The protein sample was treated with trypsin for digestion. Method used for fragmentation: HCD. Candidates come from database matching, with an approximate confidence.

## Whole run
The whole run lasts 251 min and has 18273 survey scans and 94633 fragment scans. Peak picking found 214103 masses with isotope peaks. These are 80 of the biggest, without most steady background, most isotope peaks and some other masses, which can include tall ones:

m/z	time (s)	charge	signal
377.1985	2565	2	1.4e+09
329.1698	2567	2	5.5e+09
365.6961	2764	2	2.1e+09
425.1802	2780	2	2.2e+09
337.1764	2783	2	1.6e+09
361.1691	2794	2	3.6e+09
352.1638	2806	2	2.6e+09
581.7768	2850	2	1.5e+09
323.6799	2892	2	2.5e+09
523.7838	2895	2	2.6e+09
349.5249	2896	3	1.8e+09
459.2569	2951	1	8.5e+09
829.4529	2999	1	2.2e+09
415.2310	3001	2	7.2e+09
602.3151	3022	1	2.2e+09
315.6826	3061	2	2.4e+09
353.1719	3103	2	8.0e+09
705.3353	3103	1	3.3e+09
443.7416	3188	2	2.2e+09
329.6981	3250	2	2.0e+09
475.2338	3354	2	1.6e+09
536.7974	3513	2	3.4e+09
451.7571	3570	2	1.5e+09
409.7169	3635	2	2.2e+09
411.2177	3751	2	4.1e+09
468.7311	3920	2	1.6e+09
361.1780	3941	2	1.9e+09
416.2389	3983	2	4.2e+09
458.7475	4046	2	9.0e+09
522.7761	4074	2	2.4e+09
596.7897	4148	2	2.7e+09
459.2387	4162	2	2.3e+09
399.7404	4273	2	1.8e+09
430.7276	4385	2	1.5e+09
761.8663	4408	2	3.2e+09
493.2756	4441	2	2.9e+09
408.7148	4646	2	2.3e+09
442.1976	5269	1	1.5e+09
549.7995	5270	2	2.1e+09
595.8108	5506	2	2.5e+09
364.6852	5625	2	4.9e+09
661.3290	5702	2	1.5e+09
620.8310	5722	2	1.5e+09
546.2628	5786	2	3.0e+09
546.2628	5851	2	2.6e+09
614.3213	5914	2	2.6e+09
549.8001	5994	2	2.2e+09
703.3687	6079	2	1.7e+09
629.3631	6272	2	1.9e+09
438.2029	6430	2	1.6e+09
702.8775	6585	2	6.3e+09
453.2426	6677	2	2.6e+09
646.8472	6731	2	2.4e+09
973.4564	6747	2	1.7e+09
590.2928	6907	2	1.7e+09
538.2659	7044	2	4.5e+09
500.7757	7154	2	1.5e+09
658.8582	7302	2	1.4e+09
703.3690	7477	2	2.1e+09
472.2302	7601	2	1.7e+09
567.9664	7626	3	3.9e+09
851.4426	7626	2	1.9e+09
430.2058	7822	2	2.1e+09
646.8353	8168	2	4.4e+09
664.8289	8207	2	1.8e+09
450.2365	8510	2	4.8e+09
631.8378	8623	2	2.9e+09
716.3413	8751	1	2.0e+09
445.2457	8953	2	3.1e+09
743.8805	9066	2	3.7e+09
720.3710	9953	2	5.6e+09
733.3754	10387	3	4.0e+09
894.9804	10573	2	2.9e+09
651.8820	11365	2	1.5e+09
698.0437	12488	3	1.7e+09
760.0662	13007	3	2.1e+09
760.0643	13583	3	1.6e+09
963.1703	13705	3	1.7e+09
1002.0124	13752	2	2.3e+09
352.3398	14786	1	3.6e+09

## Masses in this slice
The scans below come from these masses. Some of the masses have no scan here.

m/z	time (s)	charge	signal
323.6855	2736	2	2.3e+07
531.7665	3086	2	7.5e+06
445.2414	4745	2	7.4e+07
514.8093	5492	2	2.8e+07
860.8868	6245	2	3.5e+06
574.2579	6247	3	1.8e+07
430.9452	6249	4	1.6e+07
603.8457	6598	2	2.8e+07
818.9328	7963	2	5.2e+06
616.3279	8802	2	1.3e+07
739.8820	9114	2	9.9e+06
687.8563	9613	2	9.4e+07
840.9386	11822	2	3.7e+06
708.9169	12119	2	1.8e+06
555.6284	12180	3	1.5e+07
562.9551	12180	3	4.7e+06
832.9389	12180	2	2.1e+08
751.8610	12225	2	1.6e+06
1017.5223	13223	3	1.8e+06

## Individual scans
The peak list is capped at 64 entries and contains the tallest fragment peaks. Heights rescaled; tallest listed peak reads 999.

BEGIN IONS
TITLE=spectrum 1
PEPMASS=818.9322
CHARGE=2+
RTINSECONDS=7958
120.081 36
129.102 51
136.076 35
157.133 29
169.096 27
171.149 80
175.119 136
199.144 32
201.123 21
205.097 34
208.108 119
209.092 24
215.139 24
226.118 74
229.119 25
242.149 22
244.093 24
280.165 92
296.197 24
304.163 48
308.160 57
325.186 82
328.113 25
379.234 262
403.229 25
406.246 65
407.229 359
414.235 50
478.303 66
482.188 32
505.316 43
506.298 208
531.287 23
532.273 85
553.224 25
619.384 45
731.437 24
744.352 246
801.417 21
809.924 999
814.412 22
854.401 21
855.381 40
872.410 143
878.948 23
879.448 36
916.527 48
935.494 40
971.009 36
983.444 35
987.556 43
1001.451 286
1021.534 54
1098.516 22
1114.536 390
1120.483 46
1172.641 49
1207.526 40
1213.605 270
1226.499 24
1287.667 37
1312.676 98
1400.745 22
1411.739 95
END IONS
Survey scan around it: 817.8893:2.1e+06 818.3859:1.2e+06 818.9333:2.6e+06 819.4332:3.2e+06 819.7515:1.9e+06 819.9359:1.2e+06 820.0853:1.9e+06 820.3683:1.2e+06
Best hit: not identified

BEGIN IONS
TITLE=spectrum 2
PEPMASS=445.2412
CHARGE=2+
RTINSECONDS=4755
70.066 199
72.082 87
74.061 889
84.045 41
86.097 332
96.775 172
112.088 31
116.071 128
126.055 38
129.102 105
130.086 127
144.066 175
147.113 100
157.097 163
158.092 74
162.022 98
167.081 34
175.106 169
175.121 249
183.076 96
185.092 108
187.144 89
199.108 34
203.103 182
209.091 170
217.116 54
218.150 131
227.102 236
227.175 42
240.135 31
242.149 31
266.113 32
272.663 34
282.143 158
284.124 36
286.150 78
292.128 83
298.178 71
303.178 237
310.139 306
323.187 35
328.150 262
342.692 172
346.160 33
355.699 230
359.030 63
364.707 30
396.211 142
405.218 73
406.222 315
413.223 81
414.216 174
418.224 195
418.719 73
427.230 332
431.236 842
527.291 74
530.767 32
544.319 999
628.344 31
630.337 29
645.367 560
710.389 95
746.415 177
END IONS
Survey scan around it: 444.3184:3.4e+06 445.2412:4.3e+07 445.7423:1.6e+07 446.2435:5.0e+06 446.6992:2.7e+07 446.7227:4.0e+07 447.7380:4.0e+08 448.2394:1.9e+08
Best hit: [+42.0106]-TTTIQQR
Probability correct: 0.50
Close rivals: [+42.0106]-TTTLQQR (0.50)
Ion assignments, taking the likeliest candidate: 74.061 is immonium T | 84.045 is immonium Q-NH3 | 86.097 is immonium L/I | 112.088 is immonium R-NH3 | 116.071 is a1 | 144.066 is b1 | 158.092 is y1-NH3 | 175.106 is internal TT-CO | 175.121 is y1 | 185.092 is internal TT-H2O | 203.103 is internal TT | 217.116 is a2 | 227.102 is b2-H2O | 242.149 is internal IQ | 272.663 is y4 2+ | 286.150 is y2-NH3 | 303.178 is y2 | 323.187 is y5 2+ | 328.150 is b3-H2O | 346.160 is b3 | 364.707 is y6-H2O 2+ | 413.223 is y3-H2O | 431.236 is y3 | 527.291 is y4-NH3 | 544.319 is y4 | 628.344 is y5-NH3 | 645.367 is y5 | 746.415 is y6

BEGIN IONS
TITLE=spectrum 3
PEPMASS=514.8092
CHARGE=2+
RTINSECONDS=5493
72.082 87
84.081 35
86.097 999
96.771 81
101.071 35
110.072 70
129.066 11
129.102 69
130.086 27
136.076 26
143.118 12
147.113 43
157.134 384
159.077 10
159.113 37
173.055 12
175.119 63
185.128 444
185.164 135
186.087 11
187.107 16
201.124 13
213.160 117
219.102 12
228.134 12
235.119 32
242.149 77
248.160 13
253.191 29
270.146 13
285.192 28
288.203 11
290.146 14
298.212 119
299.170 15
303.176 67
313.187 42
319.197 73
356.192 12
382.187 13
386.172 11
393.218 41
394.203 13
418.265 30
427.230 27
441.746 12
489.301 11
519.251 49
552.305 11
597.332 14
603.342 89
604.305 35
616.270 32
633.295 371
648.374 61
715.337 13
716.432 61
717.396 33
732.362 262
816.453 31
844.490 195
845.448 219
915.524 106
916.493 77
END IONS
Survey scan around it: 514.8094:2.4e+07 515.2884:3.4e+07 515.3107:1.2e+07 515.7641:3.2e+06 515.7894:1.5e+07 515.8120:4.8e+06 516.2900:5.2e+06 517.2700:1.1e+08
Best hit: IAGAINGLATK
Probability correct: 0.99
Close rivals: none found
Ion assignments: 84.081 is immonium K-NH3 | 86.097 is immonium L/I | 101.071 is internal AG-CO | 129.066 is internal AG | 129.102 is y1-H2O | 130.086 is y1-NH3 | 147.113 is y1 | 157.134 is a2 | 185.128 is b2 | 228.134 is internal IN | 242.149 is b3 | 248.160 is y2 | 285.192 is a4 | 299.170 is internal AIN | 313.187 is b4 | 319.197 is y3 | 356.192 is internal GAIN | 489.301 is y5 | 597.332 is b7 | 603.342 is y6 | 716.432 is y7 | 844.490 is y9 | 915.524 is y10

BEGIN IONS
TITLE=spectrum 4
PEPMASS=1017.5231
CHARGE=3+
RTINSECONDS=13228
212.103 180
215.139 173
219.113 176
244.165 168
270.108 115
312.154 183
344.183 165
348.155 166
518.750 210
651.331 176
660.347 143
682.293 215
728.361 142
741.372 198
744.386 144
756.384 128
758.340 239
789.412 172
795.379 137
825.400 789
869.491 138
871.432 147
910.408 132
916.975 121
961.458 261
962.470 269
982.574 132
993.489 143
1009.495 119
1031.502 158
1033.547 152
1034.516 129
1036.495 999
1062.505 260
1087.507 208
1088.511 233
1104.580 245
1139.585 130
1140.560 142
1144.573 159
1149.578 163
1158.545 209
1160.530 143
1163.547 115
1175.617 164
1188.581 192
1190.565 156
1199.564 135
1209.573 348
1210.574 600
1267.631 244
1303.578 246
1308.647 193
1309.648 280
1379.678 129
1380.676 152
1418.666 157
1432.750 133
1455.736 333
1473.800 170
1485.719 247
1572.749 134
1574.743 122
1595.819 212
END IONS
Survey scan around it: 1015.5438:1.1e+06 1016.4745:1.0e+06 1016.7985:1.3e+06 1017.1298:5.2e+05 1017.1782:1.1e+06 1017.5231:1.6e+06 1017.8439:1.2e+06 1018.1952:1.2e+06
Best hit: no peptide assigned

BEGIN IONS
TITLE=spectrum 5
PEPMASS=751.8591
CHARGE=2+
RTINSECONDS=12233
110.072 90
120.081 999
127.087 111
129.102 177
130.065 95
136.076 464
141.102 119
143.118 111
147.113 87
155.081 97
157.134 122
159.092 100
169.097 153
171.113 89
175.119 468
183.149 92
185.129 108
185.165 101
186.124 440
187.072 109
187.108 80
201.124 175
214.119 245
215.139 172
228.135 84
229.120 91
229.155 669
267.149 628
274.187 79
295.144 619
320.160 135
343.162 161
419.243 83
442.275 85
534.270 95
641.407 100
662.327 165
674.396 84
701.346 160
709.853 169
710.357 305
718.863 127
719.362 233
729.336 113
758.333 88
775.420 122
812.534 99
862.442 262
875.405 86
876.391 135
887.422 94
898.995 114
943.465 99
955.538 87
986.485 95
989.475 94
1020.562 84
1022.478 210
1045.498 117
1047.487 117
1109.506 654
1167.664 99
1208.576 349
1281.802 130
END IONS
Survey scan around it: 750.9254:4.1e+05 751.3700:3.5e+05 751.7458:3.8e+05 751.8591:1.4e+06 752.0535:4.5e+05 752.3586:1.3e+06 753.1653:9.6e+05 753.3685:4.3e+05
Best hit: FFVSC[+57.0215]SLQDMLR
Probability correct: 0.50
Close rivals: FFVSC[+57.0215]SLQDMIR (0.50)
Ion assignments, taking the likeliest candidate: 120.081 is immonium F | 175.119 is y1 | 267.149 is a2 | 295.144 is b2 | 419.243 is y3 | 534.270 is y4 | 662.327 is y5 | 775.420 is y6 | 862.442 is y7 | 1022.478 is y8 | 1109.506 is y9 | 1208.576 is y10

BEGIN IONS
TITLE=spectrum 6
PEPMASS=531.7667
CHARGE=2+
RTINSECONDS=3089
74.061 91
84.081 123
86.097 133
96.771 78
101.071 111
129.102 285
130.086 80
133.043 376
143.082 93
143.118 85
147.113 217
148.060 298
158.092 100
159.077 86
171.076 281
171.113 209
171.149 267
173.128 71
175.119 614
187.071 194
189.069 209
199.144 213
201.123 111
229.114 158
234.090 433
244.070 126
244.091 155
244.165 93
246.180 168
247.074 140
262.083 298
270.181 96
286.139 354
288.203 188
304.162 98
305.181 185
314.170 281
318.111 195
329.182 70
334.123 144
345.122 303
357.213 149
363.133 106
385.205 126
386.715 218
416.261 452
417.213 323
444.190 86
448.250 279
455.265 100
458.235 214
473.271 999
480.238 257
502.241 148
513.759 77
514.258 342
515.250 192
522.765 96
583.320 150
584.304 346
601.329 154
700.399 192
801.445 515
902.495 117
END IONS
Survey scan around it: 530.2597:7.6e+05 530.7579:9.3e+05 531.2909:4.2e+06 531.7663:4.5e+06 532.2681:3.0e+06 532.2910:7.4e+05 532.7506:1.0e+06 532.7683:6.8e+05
Best hit: C[+57.0215]TTVQPAGTK
Probability correct: 0.99
Close rivals: none found
Ion assignments: 74.061 is immonium T | 84.081 is immonium K-NH3 | 101.071 is immonium Q | 129.102 is y1-H2O | 130.086 is y1-NH3 | 133.043 is a1 | 147.113 is y1 | 234.090 is a2 | 262.083 is b2 | 305.181 is y3 | 329.182 is internal TVQ | 345.122 is b3-H2O | 363.133 is b3 | 444.190 is b4-H2O | 455.265 is y5-H2O | 473.271 is y5 | 522.765 is precursor-H2O 2+ | 583.320 is y6-H2O | 584.304 is y6-NH3 | 601.329 is y6 | 700.399 is y7 | 801.445 is y8 | 902.495 is y9

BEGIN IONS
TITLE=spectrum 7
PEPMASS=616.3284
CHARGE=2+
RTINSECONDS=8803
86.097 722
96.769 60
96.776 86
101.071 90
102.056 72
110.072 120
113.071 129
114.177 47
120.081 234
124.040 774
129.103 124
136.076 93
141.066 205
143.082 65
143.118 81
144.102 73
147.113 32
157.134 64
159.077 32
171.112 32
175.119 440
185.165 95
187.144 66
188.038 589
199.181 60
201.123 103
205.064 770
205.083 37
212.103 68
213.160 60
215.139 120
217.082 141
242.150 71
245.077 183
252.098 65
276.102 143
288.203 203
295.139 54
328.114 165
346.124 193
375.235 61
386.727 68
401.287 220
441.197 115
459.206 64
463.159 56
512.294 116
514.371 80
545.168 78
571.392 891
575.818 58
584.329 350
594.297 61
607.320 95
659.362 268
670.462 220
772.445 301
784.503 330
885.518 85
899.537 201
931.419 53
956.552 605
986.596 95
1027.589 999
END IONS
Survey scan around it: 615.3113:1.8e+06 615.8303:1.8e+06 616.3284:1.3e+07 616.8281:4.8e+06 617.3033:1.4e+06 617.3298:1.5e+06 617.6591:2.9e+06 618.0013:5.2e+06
Best hit: GM[+15.9949]AGDNVGLLLR
Probability correct: 0.99
Close rivals: none found
Ion assignments: 86.097 is immonium L/I | 141.066 is b2-CH4SO | 143.118 is internal GL-CO | 171.112 is internal GL | 175.119 is y1 | 205.064 is b2 | 212.103 is b3-CH4SO | 276.102 is b3 | 288.203 is y2 | 401.287 is y3 | 514.371 is y4 | 545.168 is b6-NH3 | 571.392 is y5 | 584.329 is precursor-CH4SO 2+ | 607.320 is precursor-H2O 2+ | 670.462 is y6 | 784.503 is y7 | 899.537 is y8 | 956.552 is y9 | 1027.589 is y10

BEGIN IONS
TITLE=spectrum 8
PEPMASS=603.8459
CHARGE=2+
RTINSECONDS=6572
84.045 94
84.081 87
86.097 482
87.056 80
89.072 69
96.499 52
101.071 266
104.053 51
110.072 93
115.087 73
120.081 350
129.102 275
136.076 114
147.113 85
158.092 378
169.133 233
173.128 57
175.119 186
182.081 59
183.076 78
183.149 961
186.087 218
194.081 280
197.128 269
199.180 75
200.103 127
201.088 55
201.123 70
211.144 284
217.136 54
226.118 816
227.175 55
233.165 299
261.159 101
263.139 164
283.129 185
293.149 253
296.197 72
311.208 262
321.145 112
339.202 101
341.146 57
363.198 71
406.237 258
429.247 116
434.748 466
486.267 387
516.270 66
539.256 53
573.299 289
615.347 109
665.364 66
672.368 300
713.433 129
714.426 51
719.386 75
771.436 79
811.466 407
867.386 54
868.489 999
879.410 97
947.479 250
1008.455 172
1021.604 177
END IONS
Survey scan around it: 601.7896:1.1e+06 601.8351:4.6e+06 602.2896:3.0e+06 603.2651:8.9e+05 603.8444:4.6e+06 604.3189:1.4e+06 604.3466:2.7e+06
Best hit: no reliable match

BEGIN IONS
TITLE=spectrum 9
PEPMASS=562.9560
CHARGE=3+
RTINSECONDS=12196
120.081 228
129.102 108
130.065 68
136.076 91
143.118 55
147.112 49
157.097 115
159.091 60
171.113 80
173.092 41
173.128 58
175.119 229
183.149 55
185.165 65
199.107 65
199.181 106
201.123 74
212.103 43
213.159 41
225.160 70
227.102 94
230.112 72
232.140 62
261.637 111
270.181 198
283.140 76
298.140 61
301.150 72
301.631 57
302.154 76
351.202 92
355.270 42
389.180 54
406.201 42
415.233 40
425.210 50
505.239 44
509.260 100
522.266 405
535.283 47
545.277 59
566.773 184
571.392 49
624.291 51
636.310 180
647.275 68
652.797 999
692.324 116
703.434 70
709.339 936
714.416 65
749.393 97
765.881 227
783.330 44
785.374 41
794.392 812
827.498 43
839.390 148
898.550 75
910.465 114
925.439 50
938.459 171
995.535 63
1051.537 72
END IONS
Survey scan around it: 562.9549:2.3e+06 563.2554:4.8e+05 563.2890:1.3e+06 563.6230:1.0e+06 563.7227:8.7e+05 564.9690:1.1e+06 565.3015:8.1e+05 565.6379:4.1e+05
Best hit: VGLLGDDFVLNPSYR, carrying a sodium ion in place of a proton (+21.982 Da) at an undetermined site
Probability correct: 0.90
Close rivals: none found
Ion assignments: 120.081 is immonium F | 129.102 is a2 | 136.076 is immonium Y | 143.118 is internal GL-CO | 157.097 is b2 | 171.113 is internal GL | 175.119 is y1 | 185.165 is internal VL-CO | 212.103 is internal NP | 213.159 is internal VL | 261.637 is y4 2+ | 270.181 is b3 | 425.210 is y3 | 505.239 is y4-NH3 | 522.266 is y4 | 566.773 is y9 2+ | 624.291 is y10 2+ | 636.310 is y5 | 652.797 is y11 2+ | 692.324 is b7 | 709.339 is y12 2+ | 749.393 is y6 | 765.881 is y13 2+ | 794.392 is y14 2+ | 839.390 is b8 | 910.465 is a9 | 938.459 is b9 | 995.535 is y8 | 1051.537 is b10

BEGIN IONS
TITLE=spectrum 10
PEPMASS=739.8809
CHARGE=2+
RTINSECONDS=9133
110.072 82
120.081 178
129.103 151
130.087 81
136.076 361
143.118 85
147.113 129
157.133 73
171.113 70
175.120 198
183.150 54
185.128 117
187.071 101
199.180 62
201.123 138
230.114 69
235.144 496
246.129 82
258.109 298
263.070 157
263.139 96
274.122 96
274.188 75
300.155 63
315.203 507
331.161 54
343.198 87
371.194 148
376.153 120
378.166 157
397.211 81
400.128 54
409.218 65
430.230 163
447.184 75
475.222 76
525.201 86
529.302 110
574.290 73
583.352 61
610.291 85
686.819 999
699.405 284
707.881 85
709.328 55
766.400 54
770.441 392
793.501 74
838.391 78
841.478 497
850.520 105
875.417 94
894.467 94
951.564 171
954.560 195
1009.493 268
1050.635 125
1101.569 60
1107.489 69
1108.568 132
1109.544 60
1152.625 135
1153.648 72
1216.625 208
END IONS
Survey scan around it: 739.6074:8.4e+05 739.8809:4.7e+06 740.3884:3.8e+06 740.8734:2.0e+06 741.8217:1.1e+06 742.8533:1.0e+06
Best hit: YVDM[+15.9949]LAAGIVDPAK
Probability correct: 0.99
Close rivals: none found
Ion assignments: 129.103 is y1-H2O | 130.087 is y1-NH3 | 136.076 is immonium Y | 143.118 is internal GI-CO | 147.113 is y1 | 157.133 is internal LA-CO | 171.113 is internal GI | 185.128 is internal LA | 201.123 is y2-NH3 | 235.144 is a2 | 263.070 is internal DM[+15.9949] | 263.139 is b2 | 315.203 is y3 | 376.153 is internal DM[+15.9949]L | 378.166 is b3 | 430.230 is y4 | 475.222 is internal VDM[+15.9949]L | 525.201 is b4 | 529.302 is y5 | 574.290 is b5-CH4SO | 699.405 is y7 | 707.881 is precursor-CH4SO 2+ | 709.328 is b6 | 770.441 is y8 | 841.478 is y9 | 954.560 is y10 | 1152.625 is y12-CH4SO | 1216.625 is y12

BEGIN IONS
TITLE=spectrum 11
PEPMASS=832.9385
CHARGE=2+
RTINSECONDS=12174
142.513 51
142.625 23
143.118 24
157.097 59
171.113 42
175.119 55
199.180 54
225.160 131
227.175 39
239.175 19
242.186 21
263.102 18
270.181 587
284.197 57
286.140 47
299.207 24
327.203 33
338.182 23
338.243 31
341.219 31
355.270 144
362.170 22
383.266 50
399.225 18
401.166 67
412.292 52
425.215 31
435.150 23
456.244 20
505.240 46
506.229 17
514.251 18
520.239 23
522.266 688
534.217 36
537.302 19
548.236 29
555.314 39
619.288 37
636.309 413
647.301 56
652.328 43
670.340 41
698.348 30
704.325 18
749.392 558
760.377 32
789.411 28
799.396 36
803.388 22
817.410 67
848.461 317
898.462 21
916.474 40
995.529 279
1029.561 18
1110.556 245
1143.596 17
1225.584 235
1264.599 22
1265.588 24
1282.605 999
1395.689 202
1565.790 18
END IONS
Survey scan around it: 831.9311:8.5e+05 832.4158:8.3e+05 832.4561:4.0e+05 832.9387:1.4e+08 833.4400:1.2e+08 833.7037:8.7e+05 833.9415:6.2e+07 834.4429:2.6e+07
Relative to scan 9, the neutral mass is about 21.98 Da lighter. Recurring here: that scan's b2, b3, y1, y3, y4, y5, y6 and y8. Moved by the same mass, divided by the ion's charge: scan 9's b7 to 670.340, b8 to 817.410, b9 to 916.474, b10 to 1029.561, y12 2+ to 698.348.
Best hit: VGLLGDDFVLNPSYR
Probability correct: 0.99
Close rivals: none found
Ion assignments: 143.118 is internal GL-CO | 157.097 is b2 | 171.113 is internal GL | 175.119 is y1 | 199.180 is internal LL-CO | 227.175 is internal LL | 242.186 is a3 | 263.102 is internal DF | 270.181 is b3 | 284.197 is internal GLL | 286.140 is internal LGD | 327.203 is internal VLN | 338.182 is y2 | 341.219 is internal GLLG | 355.270 is a4 | 362.170 is internal DFV | 383.266 is b4 | 399.225 is internal LLGD | 401.166 is internal LGDD | 425.215 is y3 | 435.150 is internal GDDF | 505.240 is y4-NH3 | 522.266 is y4 | 537.302 is b6-H2O | 555.314 is b6 | 619.288 is y5-NH3 | 636.309 is y5 | 652.328 is b7-H2O | 670.340 is b7 | 698.348 is y12 2+ | 749.392 is y6 | 789.411 is a8 | 799.396 is b8-H2O | 817.410 is b8 | 848.461 is y7 | 898.462 is b9-H2O | 916.474 is b9 | 995.529 is y8 | 1029.561 is b10 | 1110.556 is y9 | 1143.596 is b11 | 1225.584 is y10 | 1264.599 is y11-H2O | 1265.588 is y11-NH3 | 1282.605 is y11 | 1395.689 is y12 | 1565.790 is y14

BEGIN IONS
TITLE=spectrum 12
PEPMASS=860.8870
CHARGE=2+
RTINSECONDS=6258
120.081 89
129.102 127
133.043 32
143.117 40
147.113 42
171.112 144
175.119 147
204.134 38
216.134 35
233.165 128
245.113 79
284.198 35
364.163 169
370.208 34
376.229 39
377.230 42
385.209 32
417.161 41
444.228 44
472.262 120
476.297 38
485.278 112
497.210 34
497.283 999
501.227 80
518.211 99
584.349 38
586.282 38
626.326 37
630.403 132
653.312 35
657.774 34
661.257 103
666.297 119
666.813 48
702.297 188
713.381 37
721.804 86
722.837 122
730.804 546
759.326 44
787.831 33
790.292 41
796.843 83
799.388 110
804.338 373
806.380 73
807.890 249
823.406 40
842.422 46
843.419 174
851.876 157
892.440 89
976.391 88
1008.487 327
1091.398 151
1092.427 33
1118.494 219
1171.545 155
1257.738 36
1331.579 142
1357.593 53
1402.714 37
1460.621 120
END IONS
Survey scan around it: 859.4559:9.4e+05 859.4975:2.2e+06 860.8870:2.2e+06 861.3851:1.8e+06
Best hit: IFGPSKDWEC[+57.0215]HC[+57.0215]GK
Probability correct: 0.99
Close rivals: none found
Ion assignments: 120.081 is immonium F | 129.102 is y1-H2O | 133.043 is immonium C(cam) | 147.113 is y1 | 204.134 is y2 | 233.165 is a2 | 364.163 is y3 | 370.208 is internal GPSK | 501.227 is y4 | 661.257 is y5 | 702.297 is y11 2+ | 721.804 is y12-H2O 2+ | 730.804 is y12 2+ | 759.326 is b12 2+ | 787.831 is b13 2+ | 790.292 is y6 | 804.338 is y13 2+ | 851.876 is precursor-H2O 2+ | 976.391 is y7 | 1091.398 is y8 | 1357.593 is b11 | 1460.621 is y12

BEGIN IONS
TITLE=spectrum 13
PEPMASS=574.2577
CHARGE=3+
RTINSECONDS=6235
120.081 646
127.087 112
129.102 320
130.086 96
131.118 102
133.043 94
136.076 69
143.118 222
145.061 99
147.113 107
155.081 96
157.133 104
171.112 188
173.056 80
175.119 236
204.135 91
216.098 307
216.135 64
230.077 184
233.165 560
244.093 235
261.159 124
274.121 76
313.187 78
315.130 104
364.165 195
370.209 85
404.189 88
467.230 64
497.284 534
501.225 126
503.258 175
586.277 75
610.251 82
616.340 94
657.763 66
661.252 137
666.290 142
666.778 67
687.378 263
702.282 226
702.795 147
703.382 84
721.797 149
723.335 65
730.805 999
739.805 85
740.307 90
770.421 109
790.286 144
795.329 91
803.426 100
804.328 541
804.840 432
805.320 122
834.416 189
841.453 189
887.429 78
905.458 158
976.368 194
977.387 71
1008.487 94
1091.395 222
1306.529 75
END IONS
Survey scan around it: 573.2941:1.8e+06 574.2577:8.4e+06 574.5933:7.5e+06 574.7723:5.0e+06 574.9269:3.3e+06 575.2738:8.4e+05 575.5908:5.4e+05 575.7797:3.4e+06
Same neutral mass as scan 12, at another charge and at about the same time. Shared peaks include scan 12's y3, y4, y5, y6, y8, y11 2+, y12 2+ and y13 2+.
Best hit: IFGPSKDWEC[+57.0215]HC[+57.0215]GK
Probability correct: 0.99
Close rivals: none found
Ion assignments: 120.081 is immonium F | 127.087 is internal GP-CO | 129.102 is y1-H2O | 130.086 is y1-NH3 | 133.043 is immonium C(cam) | 147.113 is y1 | 155.081 is internal GP | 204.135 is y2 | 216.135 is internal SK | 233.165 is a2 | 261.159 is b2 | 313.187 is internal PSK | 364.165 is y3 | 370.209 is internal GPSK | 501.225 is y4 | 610.251 is y9 2+ | 661.252 is y5 | 702.282 is y11 2+ | 721.797 is y12-H2O 2+ | 730.805 is y12 2+ | 790.286 is y6 | 795.329 is y13-H2O 2+ | 804.328 is y13 2+ | 976.368 is y7 | 1091.395 is y8 | 1306.529 is y10

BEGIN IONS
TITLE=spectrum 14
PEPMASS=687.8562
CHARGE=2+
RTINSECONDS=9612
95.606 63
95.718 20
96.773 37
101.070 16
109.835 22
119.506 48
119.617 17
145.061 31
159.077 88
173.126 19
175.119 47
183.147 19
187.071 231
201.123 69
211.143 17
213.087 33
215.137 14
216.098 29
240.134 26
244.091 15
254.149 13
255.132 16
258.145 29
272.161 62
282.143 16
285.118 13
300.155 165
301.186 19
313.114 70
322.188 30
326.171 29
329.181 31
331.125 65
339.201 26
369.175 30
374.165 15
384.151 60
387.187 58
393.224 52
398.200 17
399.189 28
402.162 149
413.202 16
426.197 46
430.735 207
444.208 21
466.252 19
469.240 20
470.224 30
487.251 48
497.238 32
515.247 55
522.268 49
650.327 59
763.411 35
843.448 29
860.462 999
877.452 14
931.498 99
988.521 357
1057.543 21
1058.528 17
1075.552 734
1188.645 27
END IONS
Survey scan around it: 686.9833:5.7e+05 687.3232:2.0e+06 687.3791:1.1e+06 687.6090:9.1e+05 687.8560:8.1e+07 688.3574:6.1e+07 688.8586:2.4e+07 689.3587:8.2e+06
Best hit: not identified

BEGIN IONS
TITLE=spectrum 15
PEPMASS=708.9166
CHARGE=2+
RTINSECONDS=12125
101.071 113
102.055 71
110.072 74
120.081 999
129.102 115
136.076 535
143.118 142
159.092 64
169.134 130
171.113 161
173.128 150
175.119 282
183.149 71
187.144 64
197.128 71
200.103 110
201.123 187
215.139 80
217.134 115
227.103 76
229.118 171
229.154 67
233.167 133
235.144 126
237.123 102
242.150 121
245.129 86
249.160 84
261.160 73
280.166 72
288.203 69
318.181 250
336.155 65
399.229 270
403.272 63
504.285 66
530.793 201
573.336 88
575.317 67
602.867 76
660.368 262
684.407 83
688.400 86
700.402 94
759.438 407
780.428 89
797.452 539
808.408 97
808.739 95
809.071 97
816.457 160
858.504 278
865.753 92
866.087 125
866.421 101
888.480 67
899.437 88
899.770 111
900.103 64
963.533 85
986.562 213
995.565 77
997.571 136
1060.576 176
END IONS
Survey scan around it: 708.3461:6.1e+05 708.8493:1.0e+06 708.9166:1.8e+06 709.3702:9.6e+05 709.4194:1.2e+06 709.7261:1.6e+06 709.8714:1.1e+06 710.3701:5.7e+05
Best hit: LGFLQVVSSPLTR
Probability correct: 0.50
Close rivals: IGFLQVVSSPLTR (0.50)
Ion assignments, taking the likeliest candidate: 101.071 is immonium Q | 120.081 is immonium F | 143.118 is a2 | 171.113 is b2 | 175.119 is y1 | 318.181 is b3 | 573.336 is y5 | 660.368 is y6 | 700.402 is precursor-NH3 2+ | 759.438 is y7 | 858.504 is y8 | 986.562 is y9

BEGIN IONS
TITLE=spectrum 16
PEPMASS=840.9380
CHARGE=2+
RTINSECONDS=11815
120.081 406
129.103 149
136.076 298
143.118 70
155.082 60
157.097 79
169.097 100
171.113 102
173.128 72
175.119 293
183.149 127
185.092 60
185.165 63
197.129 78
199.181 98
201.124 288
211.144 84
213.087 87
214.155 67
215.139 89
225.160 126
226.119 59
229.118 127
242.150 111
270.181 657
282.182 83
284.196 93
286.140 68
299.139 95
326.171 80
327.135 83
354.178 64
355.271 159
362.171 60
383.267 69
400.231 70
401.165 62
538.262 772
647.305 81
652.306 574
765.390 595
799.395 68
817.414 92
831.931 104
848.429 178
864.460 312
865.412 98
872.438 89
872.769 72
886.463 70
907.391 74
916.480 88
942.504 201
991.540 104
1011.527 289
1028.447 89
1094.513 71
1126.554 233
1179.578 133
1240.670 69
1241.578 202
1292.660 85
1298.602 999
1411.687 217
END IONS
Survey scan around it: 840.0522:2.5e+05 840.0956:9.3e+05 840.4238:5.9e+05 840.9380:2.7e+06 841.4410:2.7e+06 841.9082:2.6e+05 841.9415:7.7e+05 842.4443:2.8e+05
Best hit: no confident match

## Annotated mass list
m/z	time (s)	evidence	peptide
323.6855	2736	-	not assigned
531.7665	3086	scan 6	C[+57.0215]TTVQPAGTK
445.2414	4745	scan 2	[+42.0106]-TTTIQQR (I or L uncertain)
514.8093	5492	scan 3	IAGAINGLATK
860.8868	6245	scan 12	IFGPSKDWEC[+57.0215]HC[+57.0215]GK
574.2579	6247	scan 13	IFGPSKDWEC[+57.0215]HC[+57.0215]GK
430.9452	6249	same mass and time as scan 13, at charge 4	IFGPSKDWEC[+57.0215]HC[+57.0215]GK
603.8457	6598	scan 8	not assigned
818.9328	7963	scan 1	not assigned
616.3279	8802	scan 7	GM[+15.9949]AGDNVGLLLR
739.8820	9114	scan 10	YVDM[+15.9949]LAAGIVDPAK
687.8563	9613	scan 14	not assigned
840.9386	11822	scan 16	not assigned
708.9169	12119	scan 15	LGFLQVVSSPLTR (I or L uncertain)
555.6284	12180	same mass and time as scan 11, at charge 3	VGLLGDDFVLNPSYR
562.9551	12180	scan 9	VGLLGDDFVLNPSYR with a sodium ion in place of a proton (+21.982 Da) (unlocalised)
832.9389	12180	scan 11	VGLLGDDFVLNPSYR
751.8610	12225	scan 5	FFVSC[+57.0215]SLQDMLR (I or L uncertain)
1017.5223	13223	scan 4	not assigned